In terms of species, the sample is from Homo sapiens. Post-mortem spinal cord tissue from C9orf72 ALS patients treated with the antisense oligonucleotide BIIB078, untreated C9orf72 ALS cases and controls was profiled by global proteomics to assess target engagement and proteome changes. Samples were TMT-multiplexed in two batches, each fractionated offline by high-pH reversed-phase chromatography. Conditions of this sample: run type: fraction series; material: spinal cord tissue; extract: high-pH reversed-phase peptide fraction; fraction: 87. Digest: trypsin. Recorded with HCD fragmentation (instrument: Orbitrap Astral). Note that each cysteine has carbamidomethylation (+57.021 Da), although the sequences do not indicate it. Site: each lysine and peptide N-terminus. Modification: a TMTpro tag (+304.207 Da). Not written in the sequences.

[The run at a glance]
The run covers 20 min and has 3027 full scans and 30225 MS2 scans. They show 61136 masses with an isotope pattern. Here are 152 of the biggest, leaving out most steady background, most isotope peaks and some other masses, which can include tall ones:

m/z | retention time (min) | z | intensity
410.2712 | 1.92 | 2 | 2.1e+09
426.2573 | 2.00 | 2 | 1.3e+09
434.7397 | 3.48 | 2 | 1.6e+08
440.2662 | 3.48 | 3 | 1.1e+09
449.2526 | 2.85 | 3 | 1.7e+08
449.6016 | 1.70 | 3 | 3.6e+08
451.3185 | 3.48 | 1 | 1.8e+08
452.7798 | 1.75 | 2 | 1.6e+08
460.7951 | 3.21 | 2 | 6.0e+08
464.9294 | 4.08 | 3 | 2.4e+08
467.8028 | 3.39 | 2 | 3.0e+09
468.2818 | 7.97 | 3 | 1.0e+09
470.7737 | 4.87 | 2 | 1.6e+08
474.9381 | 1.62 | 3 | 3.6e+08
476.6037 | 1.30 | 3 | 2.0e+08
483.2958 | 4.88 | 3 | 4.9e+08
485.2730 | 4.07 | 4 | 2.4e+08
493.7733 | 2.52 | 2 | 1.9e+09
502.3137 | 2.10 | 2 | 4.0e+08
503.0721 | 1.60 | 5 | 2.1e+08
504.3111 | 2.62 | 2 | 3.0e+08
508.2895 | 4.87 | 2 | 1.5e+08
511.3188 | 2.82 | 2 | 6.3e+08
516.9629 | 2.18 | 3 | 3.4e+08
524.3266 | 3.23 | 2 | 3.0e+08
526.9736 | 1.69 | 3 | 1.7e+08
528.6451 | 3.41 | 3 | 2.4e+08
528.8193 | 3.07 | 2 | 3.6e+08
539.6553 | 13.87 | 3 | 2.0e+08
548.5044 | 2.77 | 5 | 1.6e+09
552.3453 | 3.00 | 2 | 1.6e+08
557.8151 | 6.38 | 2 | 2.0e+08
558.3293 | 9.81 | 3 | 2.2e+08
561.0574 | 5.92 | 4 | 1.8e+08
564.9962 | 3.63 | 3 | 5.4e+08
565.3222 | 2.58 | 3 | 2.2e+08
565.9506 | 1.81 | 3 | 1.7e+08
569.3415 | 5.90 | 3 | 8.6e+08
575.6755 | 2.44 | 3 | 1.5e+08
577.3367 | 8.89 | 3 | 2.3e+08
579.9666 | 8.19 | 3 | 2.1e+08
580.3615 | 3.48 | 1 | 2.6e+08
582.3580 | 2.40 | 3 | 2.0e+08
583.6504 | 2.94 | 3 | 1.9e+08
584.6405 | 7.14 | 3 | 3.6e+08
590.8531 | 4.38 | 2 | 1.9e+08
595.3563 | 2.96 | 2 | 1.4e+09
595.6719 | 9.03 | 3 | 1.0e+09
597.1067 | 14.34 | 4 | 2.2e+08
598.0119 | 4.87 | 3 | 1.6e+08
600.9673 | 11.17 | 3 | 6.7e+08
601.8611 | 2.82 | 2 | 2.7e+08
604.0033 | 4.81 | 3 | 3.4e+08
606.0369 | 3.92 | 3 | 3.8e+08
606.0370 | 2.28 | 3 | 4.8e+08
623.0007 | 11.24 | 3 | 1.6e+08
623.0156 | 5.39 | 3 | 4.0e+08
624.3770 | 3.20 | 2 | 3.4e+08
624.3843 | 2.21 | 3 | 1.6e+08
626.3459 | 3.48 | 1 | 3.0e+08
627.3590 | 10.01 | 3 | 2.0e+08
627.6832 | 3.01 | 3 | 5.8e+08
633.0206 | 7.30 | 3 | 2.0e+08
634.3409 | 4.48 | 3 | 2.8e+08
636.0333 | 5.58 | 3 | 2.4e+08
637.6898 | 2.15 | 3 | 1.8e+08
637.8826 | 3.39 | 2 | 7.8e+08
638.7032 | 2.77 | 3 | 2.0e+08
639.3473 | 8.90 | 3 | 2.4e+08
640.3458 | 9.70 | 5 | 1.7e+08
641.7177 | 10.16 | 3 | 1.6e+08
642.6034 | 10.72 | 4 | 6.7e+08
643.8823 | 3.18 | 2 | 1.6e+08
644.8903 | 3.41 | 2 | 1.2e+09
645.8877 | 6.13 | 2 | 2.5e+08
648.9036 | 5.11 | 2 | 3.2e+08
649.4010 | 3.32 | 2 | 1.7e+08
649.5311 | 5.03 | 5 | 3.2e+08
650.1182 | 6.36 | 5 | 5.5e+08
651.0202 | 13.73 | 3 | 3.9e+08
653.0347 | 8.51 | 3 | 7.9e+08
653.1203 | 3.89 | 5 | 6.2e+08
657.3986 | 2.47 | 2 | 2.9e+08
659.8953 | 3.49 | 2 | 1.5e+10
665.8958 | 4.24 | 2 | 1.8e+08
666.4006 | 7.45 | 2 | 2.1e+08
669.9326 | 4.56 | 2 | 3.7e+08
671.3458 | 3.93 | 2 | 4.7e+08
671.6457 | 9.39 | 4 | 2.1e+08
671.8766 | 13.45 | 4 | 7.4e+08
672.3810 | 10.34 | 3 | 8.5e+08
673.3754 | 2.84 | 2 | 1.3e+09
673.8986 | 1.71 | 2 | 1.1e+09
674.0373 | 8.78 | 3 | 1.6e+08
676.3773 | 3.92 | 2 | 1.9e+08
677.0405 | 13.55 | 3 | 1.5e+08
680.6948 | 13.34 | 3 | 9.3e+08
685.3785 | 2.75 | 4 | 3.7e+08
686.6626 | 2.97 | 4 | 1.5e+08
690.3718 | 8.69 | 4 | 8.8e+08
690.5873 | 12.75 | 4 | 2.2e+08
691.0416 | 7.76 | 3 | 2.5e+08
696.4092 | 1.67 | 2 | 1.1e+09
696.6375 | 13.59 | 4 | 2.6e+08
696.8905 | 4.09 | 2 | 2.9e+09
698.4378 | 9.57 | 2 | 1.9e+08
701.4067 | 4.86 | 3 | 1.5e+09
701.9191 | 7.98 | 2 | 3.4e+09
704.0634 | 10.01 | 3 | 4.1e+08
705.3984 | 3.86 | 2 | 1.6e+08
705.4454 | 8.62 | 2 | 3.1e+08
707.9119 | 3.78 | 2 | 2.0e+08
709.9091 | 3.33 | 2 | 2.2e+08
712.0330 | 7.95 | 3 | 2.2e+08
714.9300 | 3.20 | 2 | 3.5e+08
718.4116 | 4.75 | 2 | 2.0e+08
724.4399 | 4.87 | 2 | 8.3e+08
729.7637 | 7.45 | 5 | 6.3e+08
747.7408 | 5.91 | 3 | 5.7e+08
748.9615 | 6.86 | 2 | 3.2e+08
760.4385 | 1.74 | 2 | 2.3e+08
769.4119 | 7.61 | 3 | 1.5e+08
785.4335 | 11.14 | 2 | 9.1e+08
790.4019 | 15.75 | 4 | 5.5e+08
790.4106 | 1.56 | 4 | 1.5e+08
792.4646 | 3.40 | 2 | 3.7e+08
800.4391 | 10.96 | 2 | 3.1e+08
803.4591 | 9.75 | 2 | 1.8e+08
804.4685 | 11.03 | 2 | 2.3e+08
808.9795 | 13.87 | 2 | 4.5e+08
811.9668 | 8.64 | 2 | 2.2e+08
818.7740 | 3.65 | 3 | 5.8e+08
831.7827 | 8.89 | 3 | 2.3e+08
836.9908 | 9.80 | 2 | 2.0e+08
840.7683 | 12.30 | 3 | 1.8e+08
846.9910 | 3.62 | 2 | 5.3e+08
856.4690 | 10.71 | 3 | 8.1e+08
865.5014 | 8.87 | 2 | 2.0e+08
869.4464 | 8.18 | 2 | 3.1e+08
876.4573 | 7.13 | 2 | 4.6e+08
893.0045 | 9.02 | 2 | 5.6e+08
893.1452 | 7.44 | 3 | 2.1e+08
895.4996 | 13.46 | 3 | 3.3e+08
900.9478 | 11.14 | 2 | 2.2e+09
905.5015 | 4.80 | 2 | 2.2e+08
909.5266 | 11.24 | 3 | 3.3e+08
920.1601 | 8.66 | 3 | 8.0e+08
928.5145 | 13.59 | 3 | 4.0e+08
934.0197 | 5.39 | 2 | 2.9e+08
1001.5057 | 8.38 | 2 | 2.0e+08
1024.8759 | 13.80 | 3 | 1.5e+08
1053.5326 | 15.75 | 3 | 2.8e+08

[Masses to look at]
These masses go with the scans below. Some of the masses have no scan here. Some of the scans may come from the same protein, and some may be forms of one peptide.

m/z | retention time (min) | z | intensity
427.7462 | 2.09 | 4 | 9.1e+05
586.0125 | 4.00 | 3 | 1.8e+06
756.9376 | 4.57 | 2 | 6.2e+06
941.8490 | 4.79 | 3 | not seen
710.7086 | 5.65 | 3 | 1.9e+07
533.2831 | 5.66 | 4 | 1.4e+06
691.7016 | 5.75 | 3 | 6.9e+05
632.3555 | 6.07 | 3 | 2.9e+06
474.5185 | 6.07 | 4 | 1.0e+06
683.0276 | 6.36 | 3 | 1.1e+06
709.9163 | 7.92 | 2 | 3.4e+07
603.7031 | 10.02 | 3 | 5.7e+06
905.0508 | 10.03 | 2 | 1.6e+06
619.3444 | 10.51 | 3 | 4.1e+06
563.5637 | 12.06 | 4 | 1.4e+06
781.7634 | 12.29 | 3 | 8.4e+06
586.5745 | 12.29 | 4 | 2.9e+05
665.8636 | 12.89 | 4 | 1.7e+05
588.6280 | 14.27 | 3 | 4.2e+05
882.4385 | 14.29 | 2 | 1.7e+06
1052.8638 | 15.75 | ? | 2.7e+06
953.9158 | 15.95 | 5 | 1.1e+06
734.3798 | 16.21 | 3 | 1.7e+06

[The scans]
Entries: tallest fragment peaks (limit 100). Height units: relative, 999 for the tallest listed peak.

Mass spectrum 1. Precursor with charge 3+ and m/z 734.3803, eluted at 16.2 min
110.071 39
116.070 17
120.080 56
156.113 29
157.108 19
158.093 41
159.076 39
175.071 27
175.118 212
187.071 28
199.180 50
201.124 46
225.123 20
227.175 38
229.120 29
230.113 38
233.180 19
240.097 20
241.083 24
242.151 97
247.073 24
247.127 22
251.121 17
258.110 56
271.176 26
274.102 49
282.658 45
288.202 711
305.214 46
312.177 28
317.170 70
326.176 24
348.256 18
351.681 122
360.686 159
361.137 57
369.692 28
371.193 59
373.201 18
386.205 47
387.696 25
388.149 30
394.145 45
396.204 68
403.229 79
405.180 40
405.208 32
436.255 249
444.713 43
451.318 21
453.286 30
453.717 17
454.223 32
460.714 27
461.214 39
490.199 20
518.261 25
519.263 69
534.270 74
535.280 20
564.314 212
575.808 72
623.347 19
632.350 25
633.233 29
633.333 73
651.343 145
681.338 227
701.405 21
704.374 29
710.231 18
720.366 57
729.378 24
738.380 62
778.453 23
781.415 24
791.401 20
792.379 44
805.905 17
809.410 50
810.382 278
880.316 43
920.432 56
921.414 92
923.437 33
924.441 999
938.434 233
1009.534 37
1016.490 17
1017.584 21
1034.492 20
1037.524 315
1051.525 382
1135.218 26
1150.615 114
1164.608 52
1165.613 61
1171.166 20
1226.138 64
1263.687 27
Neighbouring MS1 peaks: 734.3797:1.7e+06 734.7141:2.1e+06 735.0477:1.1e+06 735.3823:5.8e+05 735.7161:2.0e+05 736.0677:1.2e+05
Interpretation: MQSSADLIIQEFMDLR, probability 99%
Protein: Dystonin (DST, Q03001)
Fragment assignments:
175.118 y1
288.202 y2
403.229 y3
534.270 y4
681.338 y5
810.382 y6
938.434 y7
1051.525 y8
1164.608 y9
436.255 b1
564.314 b2
651.343 b3
738.380 b4
809.410 b5
924.441 b6
1037.524 b7
1150.615 b8
1263.687 b9
157.108 y1-H2O
158.093 y1-NH3
271.176 y2-NH3
386.205 y3-NH3
920.432 y7-H2O
921.414 y7-NH3
460.714 y7-H2O++
461.214 y7-NH3++
1034.492 y8-NH3
633.333 b3-H2O
720.366 b4-H2O
791.401 b5-H2O
792.379 b5-NH3
623.347 a3
781.415 a5
1009.534 a7
159.076 int SA
175.071 int SS
187.071 int AD
199.180 int LI-CO
201.124 int DL-CO
227.175 int LI
229.120 int DL
230.113 int QE-CO
240.097 int QE-H2O
242.151 int IQ
247.073 int MD
258.110 int QE
274.102 int SAD
361.137 int SSAD
371.193 int IQE
394.145 int FMD
518.261 int IQEF
120.080 immonium F
305.214 cleaved tag
1165.613 y9 13C

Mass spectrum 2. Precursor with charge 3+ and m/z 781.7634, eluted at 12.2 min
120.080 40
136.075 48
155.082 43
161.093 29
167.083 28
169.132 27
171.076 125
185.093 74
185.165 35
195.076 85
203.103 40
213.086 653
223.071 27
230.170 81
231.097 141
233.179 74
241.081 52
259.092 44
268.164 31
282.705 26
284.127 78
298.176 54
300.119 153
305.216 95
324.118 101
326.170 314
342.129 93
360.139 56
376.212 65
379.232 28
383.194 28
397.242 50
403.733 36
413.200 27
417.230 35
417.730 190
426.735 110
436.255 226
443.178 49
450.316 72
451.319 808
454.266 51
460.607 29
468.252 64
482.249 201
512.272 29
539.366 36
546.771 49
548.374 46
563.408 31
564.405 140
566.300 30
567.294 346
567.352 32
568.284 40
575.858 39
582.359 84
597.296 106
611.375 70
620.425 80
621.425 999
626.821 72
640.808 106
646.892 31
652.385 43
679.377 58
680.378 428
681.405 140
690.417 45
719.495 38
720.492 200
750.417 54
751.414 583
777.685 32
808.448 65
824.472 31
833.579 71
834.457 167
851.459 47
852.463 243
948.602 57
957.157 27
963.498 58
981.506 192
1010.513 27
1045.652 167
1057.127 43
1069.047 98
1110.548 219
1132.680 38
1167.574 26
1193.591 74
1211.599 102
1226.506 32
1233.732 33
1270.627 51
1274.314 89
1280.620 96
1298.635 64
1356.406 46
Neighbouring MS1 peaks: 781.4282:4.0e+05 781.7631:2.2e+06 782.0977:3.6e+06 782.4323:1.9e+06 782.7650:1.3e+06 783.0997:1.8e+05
Interpretation: MMLATEETSPDLVGIK, probability 99%
Protein: Dystonin (DST, Q03001)
Fragment assignments:
451.319 y1
564.405 y2
282.705 y2++
621.425 y3
720.492 y4
833.579 y5
948.602 y6
1045.652 y7
1132.680 y8
1233.732 y9
436.255 b1
567.294 b2
680.378 b3
751.414 b4
852.463 b5
981.506 b6
1110.548 b7
1211.599 b8
1298.635 b9
834.457 b5-H2O
963.498 b6-H2O
1193.591 b8-H2O
1280.620 b9-H2O
652.385 a3
824.472 a5
1270.627 a9
167.083 int SP-H2O
185.093 int SP
203.103 int TE-CO
213.086 int PD
231.097 int TE
241.081 int EE-H2O
259.092 int EE
300.119 int SPD
326.170 int PDL
342.129 int TEE-H2O
360.139 int TEE
413.200 int SPDL
305.216 cleaved tag

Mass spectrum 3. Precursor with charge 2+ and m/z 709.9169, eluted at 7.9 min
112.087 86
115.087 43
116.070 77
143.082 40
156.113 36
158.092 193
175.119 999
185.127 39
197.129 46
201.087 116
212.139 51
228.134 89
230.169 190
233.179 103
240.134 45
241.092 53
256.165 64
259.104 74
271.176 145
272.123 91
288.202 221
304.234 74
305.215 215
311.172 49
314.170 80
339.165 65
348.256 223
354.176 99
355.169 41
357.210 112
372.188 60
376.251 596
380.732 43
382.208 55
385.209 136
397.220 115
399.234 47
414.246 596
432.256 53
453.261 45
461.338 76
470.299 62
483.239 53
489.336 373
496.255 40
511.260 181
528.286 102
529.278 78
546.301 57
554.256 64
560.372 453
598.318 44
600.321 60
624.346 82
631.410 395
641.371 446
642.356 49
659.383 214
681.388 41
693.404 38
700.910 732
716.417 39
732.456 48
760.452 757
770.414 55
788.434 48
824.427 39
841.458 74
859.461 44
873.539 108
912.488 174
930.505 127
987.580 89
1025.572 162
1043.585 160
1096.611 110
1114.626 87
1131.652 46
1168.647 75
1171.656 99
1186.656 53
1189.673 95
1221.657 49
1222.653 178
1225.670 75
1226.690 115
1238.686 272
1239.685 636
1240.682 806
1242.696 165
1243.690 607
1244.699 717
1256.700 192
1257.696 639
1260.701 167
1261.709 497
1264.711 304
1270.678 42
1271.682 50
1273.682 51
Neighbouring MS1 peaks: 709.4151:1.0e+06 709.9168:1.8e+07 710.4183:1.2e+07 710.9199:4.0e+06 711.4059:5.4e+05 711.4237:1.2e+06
Interpretation: ALDRLEELR, probability 90%
Protein: Dystonin (DST, Q03001)
Fragment assignments:
175.119 y1
288.202 y2
659.383 y5
930.505 y7
1043.585 y8
376.251 b1
489.336 b2
760.452 b4
380.732 b4++
873.539 b5
1131.652 b7
1244.699 b8
158.092 y1-NH3
271.176 y2-NH3
399.234 y3-H2O
528.286 y4-H2O
641.371 y5-H2O
642.356 y5-NH3
912.488 y7-H2O
1025.572 y8-H2O
1114.626 b7-NH3
1226.690 b8-H2O
348.256 a1
461.338 a2
700.910 prec-H2O++
112.087 immonium R-NH3
305.215 cleaved tag

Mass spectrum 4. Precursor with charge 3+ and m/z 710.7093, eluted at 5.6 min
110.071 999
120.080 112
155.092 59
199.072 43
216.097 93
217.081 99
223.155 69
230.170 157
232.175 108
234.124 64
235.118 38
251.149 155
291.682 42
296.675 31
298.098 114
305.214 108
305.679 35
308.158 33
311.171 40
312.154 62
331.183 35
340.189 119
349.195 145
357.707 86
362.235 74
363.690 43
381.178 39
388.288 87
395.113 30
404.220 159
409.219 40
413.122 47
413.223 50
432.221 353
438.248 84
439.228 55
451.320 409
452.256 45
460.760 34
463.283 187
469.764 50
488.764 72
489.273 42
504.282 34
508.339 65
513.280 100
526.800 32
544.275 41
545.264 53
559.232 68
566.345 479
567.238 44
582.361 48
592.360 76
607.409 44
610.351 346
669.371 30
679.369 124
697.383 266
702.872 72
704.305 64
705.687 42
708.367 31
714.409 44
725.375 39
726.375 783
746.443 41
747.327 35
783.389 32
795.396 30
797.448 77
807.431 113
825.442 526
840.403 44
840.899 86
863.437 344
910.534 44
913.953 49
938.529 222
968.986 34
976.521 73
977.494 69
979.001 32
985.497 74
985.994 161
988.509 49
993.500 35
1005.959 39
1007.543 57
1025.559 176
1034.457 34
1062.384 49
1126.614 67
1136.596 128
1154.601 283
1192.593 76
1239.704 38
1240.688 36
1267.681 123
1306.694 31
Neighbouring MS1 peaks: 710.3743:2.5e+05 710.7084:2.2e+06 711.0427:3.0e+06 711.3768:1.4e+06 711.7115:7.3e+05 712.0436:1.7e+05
Interpretation: GTFSQLSELHCDK, probability 99%
Protein: Hemoglobin subunit delta (HBD, P02042) (or a close relative)
Fragment assignments:
451.320 y1
566.345 y2
726.375 y3
363.690 y3++
863.437 y4
432.221 y4++
976.521 y5
488.764 y5++
1192.593 y7
362.235 b1
463.283 b2
610.351 b3
697.383 b4
825.442 b5
938.529 b6
1025.559 b7
1154.601 b8
1267.681 b9
702.872 b10++
840.403 b12++
708.367 y3-H2O
544.275 y6-H2O++
679.369 b4-H2O
807.431 b5-H2O
1007.543 b7-H2O
1136.596 b8-H2O
582.361 a3
797.448 a5
910.534 a6
199.072 int SE-H2O
216.097 int SQ
217.081 int SE
223.155 int LH-CO
251.149 int LH
298.098 int HC
413.122 int HCD
110.071 immonium H
120.080 immonium F
305.214 cleaved tag
840.899 b12++ 13C

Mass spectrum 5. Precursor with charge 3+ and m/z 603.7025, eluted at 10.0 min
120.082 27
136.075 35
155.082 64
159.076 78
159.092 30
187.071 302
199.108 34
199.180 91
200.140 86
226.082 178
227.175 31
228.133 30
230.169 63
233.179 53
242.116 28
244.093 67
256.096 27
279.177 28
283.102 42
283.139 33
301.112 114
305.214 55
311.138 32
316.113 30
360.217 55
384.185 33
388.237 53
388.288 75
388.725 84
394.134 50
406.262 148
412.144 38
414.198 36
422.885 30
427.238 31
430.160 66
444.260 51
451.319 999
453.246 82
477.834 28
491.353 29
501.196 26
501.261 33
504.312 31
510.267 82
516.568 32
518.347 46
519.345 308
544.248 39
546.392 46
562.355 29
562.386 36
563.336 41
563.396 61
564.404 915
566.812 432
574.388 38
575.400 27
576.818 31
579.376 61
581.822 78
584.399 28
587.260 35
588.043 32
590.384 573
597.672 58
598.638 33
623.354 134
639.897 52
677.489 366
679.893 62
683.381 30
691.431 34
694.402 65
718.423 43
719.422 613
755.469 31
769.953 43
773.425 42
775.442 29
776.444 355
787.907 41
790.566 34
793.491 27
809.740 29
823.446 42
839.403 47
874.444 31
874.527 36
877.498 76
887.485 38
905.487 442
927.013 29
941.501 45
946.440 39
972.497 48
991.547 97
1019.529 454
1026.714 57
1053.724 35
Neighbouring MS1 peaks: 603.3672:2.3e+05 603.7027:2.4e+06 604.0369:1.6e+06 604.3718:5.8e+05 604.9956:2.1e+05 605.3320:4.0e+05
Interpretation: TIAEGENLLLK, probability 99%
Protein: Dystonin (DST, Q03001)
Fragment assignments:
451.319 y1
564.404 y2
677.489 y3
790.566 y4
406.262 b1
519.345 b2
590.384 b3
719.422 b4
776.444 b5
905.487 b6
1019.529 b7
546.392 y2-H2O
887.485 b6-H2O
491.353 a2
562.386 a3
691.431 a4
877.498 a6
159.076 int EG-CO
187.071 int EG
199.180 int LL-CO
200.140 int NL-CO
226.082 int EN-H2O
227.175 int LL
228.133 int NL
244.093 int EN
283.102 int GEN-H2O
301.112 int GEN
316.113 int EGE
414.198 int GENL
305.214 cleaved tag

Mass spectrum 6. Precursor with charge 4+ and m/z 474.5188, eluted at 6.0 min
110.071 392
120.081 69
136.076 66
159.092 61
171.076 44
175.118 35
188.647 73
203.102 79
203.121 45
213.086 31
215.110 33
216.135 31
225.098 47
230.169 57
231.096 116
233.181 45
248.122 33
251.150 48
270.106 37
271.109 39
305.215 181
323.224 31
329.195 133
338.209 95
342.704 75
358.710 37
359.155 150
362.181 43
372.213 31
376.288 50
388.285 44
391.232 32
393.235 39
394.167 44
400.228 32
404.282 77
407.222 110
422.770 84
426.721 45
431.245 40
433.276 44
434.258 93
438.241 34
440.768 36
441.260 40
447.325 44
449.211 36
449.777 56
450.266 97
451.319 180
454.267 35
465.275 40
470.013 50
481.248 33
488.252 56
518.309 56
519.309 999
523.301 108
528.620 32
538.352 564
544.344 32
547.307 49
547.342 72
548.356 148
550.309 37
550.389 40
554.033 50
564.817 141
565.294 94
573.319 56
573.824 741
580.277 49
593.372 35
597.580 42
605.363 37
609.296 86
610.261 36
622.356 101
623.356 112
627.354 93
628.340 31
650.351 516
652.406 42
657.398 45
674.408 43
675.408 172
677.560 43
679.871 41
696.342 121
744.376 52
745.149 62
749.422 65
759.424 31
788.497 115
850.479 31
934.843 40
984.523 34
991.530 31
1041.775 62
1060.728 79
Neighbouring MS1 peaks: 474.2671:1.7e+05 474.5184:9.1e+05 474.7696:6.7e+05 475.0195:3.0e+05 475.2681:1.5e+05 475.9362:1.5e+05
Interpretation: VDMVTEQLHSK, probability 99%
Protein: Dystonin (DST, Q03001)
Fragment assignments:
451.319 y1
538.352 y2
675.408 y3
338.209 y3++
788.497 y4
523.301 y6++
573.824 y7++
623.356 y8++
404.282 b1
519.309 b2
650.351 b3
749.422 b4
657.398 y3-H2O
449.777 y5-H2O++
450.266 y5-NH3++
564.817 y7-H2O++
679.871 y9-H2O++
376.288 a1
622.356 a3
470.013 prec-H2O++++
203.102 int TE-CO
213.086 int TE-H2O
225.098 int HS
231.096 int TE
251.150 int LH
359.155 int TEQ
110.071 immonium H
305.215 cleaved tag

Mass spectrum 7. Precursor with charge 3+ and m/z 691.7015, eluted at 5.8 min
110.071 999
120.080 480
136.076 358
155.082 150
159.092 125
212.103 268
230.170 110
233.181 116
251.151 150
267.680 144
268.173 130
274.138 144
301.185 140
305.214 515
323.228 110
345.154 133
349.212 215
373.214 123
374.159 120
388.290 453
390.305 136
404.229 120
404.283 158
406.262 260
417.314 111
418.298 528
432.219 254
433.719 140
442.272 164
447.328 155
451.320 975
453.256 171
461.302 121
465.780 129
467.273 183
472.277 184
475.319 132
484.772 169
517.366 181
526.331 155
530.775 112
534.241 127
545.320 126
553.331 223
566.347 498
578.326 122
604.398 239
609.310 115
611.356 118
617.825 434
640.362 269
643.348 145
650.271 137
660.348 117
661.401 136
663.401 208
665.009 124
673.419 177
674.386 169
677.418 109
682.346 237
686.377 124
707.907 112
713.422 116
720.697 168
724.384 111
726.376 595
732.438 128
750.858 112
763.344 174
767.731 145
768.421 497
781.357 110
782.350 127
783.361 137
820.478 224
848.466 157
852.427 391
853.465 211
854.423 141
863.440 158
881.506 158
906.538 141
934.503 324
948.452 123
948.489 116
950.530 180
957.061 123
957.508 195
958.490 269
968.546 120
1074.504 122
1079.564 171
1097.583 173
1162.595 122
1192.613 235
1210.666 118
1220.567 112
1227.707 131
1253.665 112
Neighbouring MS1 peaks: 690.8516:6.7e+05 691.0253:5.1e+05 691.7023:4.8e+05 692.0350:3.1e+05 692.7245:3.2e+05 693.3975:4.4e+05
Against scan 4, this peptide measures about 57.02 Da lighter. Shared peaks include scan 4's y1, y2, y3, y4 and y4++. Moved by the same mass: that scan's b2 to 406.262 (b1 here), b3 to 553.331 (b2 here), b4 to 640.362 (b3 here), b5 to 768.421 (b4 here), b6 to 881.506 (b5 here).
Interpretation: TFSQLSELHCDK, probability 99%
Protein: Hemoglobin subunit delta (HBD, P02042) (or a close relative)
Fragment assignments:
451.320 y1
566.347 y2
726.376 y3
863.440 y4
432.219 y4++
406.262 b1
553.331 b2
640.362 b3
768.421 b4
881.506 b5
968.546 b6
1097.583 b7
1210.666 b8
950.530 b6-H2O
1079.564 b7-H2O
110.071 immonium H
120.080 immonium F
305.214 cleaved tag

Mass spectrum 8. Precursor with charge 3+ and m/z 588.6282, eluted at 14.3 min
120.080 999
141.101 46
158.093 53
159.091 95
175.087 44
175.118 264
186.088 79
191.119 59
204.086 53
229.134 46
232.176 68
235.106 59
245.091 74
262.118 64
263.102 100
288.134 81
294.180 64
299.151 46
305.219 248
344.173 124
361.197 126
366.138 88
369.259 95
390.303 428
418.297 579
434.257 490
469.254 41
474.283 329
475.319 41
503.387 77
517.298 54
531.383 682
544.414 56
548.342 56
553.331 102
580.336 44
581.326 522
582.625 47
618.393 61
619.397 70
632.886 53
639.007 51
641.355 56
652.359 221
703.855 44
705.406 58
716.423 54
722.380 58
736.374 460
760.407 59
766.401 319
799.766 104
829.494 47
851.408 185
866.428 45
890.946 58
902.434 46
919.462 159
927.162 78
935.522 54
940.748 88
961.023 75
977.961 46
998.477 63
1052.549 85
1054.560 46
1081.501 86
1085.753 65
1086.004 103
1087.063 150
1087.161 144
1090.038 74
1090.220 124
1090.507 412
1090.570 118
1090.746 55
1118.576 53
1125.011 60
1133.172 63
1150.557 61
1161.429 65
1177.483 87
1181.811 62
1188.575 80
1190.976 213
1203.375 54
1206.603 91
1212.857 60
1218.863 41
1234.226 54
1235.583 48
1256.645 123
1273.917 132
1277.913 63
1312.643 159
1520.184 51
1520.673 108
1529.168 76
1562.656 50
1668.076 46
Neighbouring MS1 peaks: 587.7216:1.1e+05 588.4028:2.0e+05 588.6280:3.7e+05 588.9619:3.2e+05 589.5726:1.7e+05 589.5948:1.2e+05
Interpretation: EFANFDFDIWR, probability 99%
Protein: Dystonin (DST, Q03001)
Fragment assignments:
175.118 y1
361.197 y2
474.283 y3
736.374 y5
851.408 y6
998.477 y7
434.257 b1
581.326 b2
652.359 b3
766.401 b4
158.093 y1-NH3
344.173 y2-NH3
229.134 y3-NH3++
553.331 a2
582.625 prec-H2O+++
120.080 immonium F
159.091 immonium W

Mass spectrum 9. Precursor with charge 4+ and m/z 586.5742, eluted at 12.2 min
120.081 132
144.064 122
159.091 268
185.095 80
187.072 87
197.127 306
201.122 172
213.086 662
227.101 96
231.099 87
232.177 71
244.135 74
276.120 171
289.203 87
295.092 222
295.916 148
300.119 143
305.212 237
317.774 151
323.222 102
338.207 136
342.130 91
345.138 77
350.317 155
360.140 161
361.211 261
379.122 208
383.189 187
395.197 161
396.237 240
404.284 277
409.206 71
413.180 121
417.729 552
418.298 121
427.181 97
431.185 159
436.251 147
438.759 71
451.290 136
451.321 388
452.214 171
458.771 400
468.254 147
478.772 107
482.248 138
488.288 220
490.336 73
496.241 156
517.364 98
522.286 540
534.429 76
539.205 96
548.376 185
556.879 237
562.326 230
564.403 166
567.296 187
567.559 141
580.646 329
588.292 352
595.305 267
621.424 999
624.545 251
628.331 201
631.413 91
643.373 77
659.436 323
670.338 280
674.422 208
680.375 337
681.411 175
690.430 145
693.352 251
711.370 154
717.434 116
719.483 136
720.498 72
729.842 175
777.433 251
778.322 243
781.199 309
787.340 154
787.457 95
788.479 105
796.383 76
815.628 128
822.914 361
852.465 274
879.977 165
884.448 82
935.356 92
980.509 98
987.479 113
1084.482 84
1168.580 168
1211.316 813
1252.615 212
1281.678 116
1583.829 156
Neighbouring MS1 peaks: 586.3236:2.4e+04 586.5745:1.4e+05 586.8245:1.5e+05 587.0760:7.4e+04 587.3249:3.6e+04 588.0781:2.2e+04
The same neutral mass as scan 2, at another charge and at about the same time. Shared peaks include that scan's b1, b2, b3, b5, y1, y2, y3 and y4.
Interpretation: MMLATEETSPDLVGIK, probability 90%
Protein: Dystonin (DST, Q03001)
Fragment assignments:
451.321 y1
564.403 y2
621.424 y3
720.498 y4
436.251 b1
567.296 b2
680.375 b3
852.465 b5
305.212 cleaved tag

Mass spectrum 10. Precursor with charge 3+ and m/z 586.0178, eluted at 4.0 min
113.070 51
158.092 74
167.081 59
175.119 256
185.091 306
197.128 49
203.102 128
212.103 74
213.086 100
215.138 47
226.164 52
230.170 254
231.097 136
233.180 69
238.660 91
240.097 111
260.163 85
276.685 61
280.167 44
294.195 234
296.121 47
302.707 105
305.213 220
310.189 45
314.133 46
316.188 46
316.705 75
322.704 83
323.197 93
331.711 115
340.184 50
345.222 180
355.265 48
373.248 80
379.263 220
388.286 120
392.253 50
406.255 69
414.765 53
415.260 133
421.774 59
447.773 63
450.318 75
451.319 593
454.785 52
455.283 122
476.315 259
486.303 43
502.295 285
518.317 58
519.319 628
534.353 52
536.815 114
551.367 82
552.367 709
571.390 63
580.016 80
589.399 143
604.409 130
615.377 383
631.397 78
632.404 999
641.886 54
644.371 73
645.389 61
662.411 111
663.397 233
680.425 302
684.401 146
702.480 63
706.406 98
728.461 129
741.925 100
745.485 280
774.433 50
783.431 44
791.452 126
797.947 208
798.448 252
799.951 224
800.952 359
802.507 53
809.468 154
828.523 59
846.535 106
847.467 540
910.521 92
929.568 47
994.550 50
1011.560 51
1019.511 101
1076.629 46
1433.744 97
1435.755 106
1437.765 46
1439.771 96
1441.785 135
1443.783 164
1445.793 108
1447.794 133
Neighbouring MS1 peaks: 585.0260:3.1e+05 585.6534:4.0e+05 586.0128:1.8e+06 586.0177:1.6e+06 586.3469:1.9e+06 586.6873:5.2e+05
Interpretation: GR[+0.9840]ILTTEQTK, probability 90%
Protein: Dystonin (DST, Q03001)
Fragment assignments:
451.319 y1
226.164 y1++
552.367 y2
276.685 y2++
680.425 y3
809.468 y4
910.521 y5
1011.560 y6
519.319 b2
260.163 b2++
632.404 b3
316.705 b3++
745.485 b4
373.248 b4++
846.535 b5
1076.629 b7
534.353 y2-H2O
662.411 y3-H2O
663.397 y3-NH3
331.711 y3-H2O++
791.452 y4-H2O
502.295 b2-NH3
615.377 b3-NH3
728.461 b4-NH3
828.523 b5-H2O
414.765 b5-H2O++
415.260 b5-NH3++
929.568 b6-H2O
644.371 b9-H2O++
604.409 a3
580.016 prec-H2O+++
185.091 int TT-H2O
197.128 int LT-H2O
203.102 int TT
213.086 int TE-H2O
215.138 int LT
231.097 int TE
316.188 int LTT
305.213 cleaved tag

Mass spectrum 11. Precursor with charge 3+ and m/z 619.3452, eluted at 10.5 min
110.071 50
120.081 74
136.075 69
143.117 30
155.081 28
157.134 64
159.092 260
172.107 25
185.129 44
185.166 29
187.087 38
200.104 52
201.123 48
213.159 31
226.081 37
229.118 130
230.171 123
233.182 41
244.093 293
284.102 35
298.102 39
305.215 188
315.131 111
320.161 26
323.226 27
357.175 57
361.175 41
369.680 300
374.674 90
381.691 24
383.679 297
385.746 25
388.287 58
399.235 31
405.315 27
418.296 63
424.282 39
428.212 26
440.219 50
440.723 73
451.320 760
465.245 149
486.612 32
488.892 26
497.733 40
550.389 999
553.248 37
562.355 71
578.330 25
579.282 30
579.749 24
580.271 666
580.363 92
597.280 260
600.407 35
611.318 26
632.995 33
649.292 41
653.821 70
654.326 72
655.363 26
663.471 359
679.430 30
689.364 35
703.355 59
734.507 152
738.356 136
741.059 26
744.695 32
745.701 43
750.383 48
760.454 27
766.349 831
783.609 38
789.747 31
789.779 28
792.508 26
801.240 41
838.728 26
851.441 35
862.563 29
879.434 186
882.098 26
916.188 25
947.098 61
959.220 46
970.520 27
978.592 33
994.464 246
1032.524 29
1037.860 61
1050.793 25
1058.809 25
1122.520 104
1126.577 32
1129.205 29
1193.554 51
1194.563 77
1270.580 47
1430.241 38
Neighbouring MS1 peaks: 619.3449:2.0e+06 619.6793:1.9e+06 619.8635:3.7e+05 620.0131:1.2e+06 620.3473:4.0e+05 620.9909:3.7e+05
Interpretation: CDWIDQAIVK, probability 99%
Protein: Dystonin (DST, Q03001)
Fragment assignments:
451.320 y1
550.389 y2
663.471 y3
734.507 y4
862.563 y5
465.245 b1
580.271 b2
766.349 b3
879.434 b4
994.464 b5
1122.520 b6
1193.554 b7
738.356 a3
851.441 a4
157.134 int AI-CO
172.107 int QA-CO
185.129 int AI
185.166 int IV-CO
200.104 int QA
201.123 int ID-CO
213.159 int IV
229.118 int ID
244.093 int DQ
315.131 int DQA
357.175 int IDQ
428.212 int IDQA
159.092 immonium W
305.215 cleaved tag

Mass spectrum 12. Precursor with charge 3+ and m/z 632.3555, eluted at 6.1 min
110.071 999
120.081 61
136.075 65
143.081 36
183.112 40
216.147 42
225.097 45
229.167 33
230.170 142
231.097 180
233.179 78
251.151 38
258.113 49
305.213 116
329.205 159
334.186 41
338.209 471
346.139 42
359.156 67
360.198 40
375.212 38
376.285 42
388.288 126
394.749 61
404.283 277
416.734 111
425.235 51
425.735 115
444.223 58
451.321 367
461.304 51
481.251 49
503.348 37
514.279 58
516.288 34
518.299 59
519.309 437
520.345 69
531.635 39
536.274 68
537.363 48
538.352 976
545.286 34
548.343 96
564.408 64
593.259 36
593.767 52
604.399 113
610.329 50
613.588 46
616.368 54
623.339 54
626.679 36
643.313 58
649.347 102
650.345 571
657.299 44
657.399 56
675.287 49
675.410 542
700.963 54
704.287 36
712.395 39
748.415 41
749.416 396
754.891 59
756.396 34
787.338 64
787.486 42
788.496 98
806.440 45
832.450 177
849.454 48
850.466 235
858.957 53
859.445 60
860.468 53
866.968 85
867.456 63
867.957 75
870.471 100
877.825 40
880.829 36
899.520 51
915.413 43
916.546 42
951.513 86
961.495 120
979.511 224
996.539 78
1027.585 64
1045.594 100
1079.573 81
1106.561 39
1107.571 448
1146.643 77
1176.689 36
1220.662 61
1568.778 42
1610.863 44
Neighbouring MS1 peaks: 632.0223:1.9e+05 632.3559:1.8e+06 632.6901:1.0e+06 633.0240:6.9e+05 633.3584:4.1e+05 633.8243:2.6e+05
Same neutral mass as scan 6, in a different charge state and at about the same time. Recurring here: scan 6's b2, b3, b4, y1, y2, y3, y3++ and y4.
Interpretation: VDMVTEQLHSK, probability 99%
Protein: Dystonin (DST, Q03001)
Fragment assignments:
451.321 y1
538.352 y2
675.410 y3
338.209 y3++
788.496 y4
394.749 y4++
916.546 y5
1045.594 y6
1146.643 y7
404.283 b1
519.309 b2
650.345 b3
749.416 b4
850.466 b5
979.511 b6
1107.571 b7
1220.662 b8
520.345 y2-H2O
657.399 y3-H2O
329.205 y3-H2O++
899.520 y5-NH3
1027.585 y6-H2O
832.450 b5-H2O
961.495 b6-H2O
376.285 a1
951.513 a6
1079.573 a7
626.679 prec-NH3+++
225.097 int HS
231.097 int TE
251.151 int LH
359.156 int TEQ
110.071 immonium H
305.213 cleaved tag

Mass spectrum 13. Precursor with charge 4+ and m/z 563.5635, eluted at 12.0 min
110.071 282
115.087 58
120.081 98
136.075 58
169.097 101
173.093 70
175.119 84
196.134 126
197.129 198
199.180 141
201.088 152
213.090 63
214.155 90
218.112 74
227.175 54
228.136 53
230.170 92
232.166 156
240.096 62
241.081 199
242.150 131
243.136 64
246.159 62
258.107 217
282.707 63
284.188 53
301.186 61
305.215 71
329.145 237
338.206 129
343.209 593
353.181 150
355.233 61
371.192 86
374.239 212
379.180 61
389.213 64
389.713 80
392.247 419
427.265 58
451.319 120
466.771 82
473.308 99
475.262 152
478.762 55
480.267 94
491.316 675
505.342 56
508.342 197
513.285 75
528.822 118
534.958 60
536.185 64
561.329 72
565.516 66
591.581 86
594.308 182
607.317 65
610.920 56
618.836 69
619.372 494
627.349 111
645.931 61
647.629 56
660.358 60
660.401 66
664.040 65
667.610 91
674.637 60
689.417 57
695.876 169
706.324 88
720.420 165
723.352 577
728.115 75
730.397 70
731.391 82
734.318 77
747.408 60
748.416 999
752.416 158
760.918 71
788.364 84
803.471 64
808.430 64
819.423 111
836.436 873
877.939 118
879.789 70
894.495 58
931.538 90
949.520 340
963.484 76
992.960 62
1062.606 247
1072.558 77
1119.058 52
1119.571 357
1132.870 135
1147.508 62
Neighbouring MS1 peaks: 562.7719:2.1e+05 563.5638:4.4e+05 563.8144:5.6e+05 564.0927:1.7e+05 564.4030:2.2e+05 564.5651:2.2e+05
Interpretation: SVQEIAEQLLLENHPAR, probability 99%
Protein: Dystonin (DST, Q03001)
Fragment assignments:
175.119 y1
246.159 y2
343.209 y3
480.267 y4
594.308 y5
723.352 y6
836.436 y7
949.520 y8
475.262 y8++
1062.606 y9
660.358 y11++
695.876 y12++
752.416 y13++
392.247 b1
491.316 b2
619.372 b3
748.416 b4
706.324 y6-NH3
808.430 y14-NH3++
473.308 b2-H2O
731.391 b4-NH3
720.420 a4
169.097 int PA
173.093 int AE-CO
199.180 int LL-CO
201.088 int AE
214.155 int QL-CO
227.175 int LL
228.136 int VQ
240.096 int QE-H2O
242.150 int QL
243.136 int EI
258.107 int QE
329.145 int AEQ
353.181 int QEI-H2O
355.233 int QLL
371.192 int QEI
110.071 immonium H
305.215 cleaved tag

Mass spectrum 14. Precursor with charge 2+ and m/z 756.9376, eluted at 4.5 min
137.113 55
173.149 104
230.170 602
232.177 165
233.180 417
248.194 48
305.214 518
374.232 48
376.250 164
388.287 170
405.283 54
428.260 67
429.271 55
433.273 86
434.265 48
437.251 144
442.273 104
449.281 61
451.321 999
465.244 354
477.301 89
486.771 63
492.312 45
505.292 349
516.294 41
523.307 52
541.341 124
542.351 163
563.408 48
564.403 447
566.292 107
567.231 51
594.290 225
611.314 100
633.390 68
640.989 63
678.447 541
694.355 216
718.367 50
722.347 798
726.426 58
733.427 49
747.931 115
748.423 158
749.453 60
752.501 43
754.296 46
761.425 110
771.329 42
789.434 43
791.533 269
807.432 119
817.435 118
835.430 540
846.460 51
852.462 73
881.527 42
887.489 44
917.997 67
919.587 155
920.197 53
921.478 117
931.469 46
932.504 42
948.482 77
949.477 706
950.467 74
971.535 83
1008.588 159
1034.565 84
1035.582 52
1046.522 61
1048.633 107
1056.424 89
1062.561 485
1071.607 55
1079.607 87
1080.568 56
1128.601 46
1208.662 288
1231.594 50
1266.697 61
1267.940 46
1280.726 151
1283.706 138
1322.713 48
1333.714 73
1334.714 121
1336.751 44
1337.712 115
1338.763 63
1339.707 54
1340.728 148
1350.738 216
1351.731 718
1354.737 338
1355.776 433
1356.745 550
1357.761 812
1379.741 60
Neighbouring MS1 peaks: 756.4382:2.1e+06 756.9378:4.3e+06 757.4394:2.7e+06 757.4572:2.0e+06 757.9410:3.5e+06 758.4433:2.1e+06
Interpretation: CEQLNLK, probability 99%
Protein: Dystonin (DST, Q03001)
Fragment assignments:
451.321 y1
564.403 y2
678.447 y3
791.533 y4
919.587 y5
1048.633 y6
465.244 b1
594.290 b2
722.347 b3
835.430 b4
949.477 b5
1062.561 b6
931.469 b5-H2O
437.251 a1
566.292 a2
694.355 a3
807.432 a4
921.478 a5
1034.565 a6
747.931 prec-H2O++
748.423 prec-NH3++
305.214 cleaved tag

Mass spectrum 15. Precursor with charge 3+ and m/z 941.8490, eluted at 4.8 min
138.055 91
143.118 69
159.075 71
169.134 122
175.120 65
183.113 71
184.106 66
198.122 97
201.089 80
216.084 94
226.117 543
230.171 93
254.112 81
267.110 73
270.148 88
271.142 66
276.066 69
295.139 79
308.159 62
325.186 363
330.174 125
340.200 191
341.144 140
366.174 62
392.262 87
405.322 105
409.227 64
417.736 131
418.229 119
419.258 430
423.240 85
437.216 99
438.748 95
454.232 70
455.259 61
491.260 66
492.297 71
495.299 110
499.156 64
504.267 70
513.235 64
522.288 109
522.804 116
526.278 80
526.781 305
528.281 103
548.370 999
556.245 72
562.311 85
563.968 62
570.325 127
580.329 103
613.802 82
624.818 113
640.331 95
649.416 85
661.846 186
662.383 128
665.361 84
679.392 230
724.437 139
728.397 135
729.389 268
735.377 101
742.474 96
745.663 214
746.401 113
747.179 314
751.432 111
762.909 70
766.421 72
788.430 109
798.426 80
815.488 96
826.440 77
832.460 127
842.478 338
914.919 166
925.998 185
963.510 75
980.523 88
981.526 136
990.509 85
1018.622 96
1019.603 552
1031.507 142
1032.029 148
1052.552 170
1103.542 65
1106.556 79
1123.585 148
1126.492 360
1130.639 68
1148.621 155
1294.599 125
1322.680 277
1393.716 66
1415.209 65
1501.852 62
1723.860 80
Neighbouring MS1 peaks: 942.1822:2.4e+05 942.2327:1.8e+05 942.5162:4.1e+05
Interpretation: STSVSSQAAQAASPQVPATTTPK, probability 99%
Protein: Dystonin (DST, Q03001)
Fragment assignments:
548.370 y2
649.416 y3
1019.603 y7
1501.852 y12
751.432 y12++
580.329 b3
679.392 b4
766.421 b5
981.526 b7
1052.552 b8
1123.585 b9
1322.680 b11
1393.716 b12
562.311 b3-H2O
963.510 b7-H2O
1106.556 b9-NH3
325.186 int PQV

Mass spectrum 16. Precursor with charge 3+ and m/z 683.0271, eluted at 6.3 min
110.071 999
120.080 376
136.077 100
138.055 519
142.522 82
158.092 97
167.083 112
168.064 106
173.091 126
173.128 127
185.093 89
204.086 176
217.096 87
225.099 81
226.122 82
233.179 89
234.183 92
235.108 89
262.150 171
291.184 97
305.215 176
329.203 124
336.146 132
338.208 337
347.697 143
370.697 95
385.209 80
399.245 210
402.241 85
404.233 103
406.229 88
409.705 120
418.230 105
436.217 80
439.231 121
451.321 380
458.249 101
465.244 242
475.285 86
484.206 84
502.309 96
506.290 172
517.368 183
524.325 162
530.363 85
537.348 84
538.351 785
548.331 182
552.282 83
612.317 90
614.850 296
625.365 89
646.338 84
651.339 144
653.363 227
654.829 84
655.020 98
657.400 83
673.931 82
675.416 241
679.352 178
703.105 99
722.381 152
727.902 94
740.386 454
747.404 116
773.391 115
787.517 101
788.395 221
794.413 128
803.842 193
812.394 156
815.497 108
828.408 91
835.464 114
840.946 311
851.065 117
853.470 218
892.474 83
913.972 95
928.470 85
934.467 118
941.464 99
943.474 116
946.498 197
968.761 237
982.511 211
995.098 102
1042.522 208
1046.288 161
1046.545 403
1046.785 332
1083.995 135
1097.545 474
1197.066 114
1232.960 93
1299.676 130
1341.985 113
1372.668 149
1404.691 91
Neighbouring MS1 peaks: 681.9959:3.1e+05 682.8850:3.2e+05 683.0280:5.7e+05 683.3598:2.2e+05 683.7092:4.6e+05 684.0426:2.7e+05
Interpretation: SNFSLEDFQHSK, probability 99%
Protein: 3-keto-steroid reductase/17-beta-hydroxysteroid dehydrogenase 7 (HSD17B7, P56937)
Fragment assignments:
451.321 y1
538.351 y2
675.416 y3
338.208 y3++
402.241 y4++
828.408 y11++
506.290 b2
653.363 b3
740.386 b4
853.470 b5
982.511 b6
1097.545 b7
1372.668 b9
657.400 y3-H2O
329.203 y3-H2O++
722.381 b4-H2O
835.464 b5-H2O
625.365 a3
110.071 immonium H
120.080 immonium F
305.215 cleaved tag

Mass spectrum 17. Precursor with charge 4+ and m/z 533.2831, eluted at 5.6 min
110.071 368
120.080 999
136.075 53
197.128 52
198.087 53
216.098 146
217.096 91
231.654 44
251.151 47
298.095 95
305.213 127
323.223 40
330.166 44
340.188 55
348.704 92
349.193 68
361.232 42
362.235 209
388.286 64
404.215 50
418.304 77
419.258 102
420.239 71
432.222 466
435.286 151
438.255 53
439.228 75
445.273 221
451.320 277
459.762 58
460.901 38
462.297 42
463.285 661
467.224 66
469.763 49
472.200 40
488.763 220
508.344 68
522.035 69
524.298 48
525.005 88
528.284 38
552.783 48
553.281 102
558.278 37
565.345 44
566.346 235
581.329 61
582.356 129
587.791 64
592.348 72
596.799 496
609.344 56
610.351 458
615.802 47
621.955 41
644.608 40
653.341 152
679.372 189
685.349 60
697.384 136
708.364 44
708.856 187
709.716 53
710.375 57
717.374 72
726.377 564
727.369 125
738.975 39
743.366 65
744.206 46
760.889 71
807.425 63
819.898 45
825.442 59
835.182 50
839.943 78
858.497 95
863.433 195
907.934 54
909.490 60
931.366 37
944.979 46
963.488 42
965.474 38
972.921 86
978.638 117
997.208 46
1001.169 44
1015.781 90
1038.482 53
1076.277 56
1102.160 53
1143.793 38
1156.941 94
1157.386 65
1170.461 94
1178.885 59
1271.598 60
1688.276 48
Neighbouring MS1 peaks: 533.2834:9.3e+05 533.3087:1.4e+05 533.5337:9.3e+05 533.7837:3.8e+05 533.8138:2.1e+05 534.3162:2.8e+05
The same neutral mass as scan 4, in a different charge state and at about the same time. Recurring here: scan 4's b4, b5, y1, y2, y3, y4, y4++ and y5++.
Interpretation: GTFSQLSELHCDK, probability 99%
Protein: Hemoglobin subunit delta (HBD, P02042) (or a close relative)
Fragment assignments:
451.320 y1
566.346 y2
726.377 y3
863.433 y4
432.222 y4++
488.763 y5++
553.281 y6++
596.799 y7++
653.341 y8++
717.374 y9++
760.889 y10++
362.235 b1
463.285 b2
610.351 b3
697.384 b4
825.442 b5
708.364 y3-H2O
587.791 y7-H2O++
708.856 y9-NH3++
445.273 b2-H2O
679.372 b4-H2O
807.425 b5-H2O
435.286 a2
582.356 a3
198.087 int SQ-H2O
216.098 int SQ
251.151 int LH
298.095 int HC
330.166 int LSE
467.224 int SELH
110.071 immonium H
120.080 immonium F
305.213 cleaved tag

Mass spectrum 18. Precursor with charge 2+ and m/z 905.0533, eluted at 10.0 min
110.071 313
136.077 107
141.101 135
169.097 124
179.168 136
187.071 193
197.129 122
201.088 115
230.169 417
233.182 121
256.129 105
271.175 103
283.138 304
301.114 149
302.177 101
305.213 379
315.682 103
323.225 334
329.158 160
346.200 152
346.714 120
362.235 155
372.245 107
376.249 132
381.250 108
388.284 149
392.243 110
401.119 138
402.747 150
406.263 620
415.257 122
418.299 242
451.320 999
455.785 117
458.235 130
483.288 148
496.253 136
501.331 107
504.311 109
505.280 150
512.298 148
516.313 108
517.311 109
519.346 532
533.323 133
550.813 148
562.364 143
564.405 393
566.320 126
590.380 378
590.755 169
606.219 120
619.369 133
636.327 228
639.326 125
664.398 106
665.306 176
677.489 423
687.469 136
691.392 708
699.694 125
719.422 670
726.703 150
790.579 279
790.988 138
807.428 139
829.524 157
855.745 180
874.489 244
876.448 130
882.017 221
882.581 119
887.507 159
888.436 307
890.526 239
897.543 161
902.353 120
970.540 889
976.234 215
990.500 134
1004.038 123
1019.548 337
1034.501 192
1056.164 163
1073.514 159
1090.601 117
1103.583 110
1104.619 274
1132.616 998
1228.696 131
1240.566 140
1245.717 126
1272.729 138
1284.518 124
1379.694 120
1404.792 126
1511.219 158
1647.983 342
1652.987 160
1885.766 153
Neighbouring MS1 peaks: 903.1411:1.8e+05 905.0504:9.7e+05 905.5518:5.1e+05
Same neutral mass as scan 5, at another charge and at about the same time. The peaks in common include that scan's b2, b3, b4, b7, y1, y2, y3 and y4.
Interpretation: TIAEGENLLLK, probability 99%
Protein: Dystonin (DST, Q03001)
Fragment assignments:
451.320 y1
564.405 y2
677.489 y3
790.579 y4
406.263 b1
519.346 b2
590.380 b3
719.422 b4
1019.548 b7
1132.616 b8
1245.717 b9
1272.729 y9-H2O
501.331 b2-H2O
1228.696 b9-NH3
1104.619 a8
301.114 int GEN
305.213 cleaved tag

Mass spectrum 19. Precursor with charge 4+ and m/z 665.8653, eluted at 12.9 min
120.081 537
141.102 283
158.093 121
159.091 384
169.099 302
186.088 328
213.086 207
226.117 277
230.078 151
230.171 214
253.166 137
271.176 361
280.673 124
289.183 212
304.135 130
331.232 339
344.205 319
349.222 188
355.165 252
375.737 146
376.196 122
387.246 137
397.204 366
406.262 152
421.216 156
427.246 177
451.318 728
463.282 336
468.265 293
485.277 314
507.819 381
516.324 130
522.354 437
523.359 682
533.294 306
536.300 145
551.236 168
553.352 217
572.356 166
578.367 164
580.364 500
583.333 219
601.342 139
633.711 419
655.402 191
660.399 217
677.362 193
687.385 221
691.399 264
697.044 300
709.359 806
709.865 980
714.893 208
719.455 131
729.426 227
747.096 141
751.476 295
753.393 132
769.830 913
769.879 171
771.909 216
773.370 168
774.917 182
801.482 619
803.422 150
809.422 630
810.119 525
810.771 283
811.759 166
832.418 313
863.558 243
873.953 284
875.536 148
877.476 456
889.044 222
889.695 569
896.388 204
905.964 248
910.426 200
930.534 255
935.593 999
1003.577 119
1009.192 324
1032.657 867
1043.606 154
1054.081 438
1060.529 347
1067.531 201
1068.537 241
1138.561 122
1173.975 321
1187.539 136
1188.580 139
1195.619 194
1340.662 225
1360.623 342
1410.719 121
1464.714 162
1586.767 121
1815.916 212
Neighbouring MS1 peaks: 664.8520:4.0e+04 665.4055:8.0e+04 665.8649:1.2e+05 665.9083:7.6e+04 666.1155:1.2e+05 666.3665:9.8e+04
Interpretation: TGPQLLELSPGEGFSIQEK + a sodium ion in place of a proton (+21.982 Da) (site open), probability 40%
Protein: Dystonin (DST, Q03001), if the peptide is right
Fragment assignments:
451.318 y1
580.364 y2
709.359 y10++
809.422 y12++
873.953 y13++
406.262 b1
463.282 b2
801.482 b5
1043.606 b7
691.399 y3-NH3
120.081 immonium F
709.865 y10++ 13C

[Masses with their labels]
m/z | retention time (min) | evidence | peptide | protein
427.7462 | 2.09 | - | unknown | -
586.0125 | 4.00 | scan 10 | GR[+0.9840]ILTTEQTK | DST
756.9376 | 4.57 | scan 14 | CEQLNLK | DST
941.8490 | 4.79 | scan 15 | STSVSSQAAQAASPQVPATTTPK | DST
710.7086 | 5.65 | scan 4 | GTFSQLSELHCDK | HBD (or a close relative)
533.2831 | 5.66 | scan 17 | GTFSQLSELHCDK | HBD (or a close relative)
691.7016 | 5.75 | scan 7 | TFSQLSELHCDK | HBD (or a close relative)
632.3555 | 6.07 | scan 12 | VDMVTEQLHSK | DST
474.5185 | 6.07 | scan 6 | VDMVTEQLHSK | DST
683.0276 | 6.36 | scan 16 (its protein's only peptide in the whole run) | SNFSLEDFQHSK | HSD17B7 (rests on one peptide)
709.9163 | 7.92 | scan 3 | ALDRLEELR | DST
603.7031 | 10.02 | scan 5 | TIAEGENLLLK | DST
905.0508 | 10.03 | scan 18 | TIAEGENLLLK | DST
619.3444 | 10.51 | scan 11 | CDWIDQAIVK | DST
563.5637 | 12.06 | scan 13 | SVQEIAEQLLLENHPAR | DST
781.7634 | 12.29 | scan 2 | MMLATEETSPDLVGIK | DST
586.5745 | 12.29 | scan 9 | MMLATEETSPDLVGIK | DST
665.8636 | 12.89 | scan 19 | TGPQLLELSPGEGFSIQEK + a sodium ion in place of a proton (+21.982 Da) (site open) (only a guess) | DST, if the peptide is right
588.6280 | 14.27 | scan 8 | EFANFDFDIWR | DST
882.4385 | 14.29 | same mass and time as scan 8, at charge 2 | EFANFDFDIWR | DST
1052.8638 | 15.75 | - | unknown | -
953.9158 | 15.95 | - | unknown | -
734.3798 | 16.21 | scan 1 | MQSSADLIIQEFMDLR | DST

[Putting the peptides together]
- Scans 1, 2, 3, 5, 6, 8, 9, 10, 11, 12, 13, 14, 15 and 18: 11 peptides of Dystonin (DST, Q03001). These scans cover residues 487-496, 757-773, 1389-1404, 3737-3743, 4728-4737, 4906-4916, 5043-5053, 5237-5252, 7169-7188 and 7420-7442 of its 7570 residues. Scan 19 may belong here too.
- Scans 4, 7 and 17: 2 peptides of Hemoglobin subunit delta (HBD, P02042). These scans cover residues 84-96 of its 147 residues.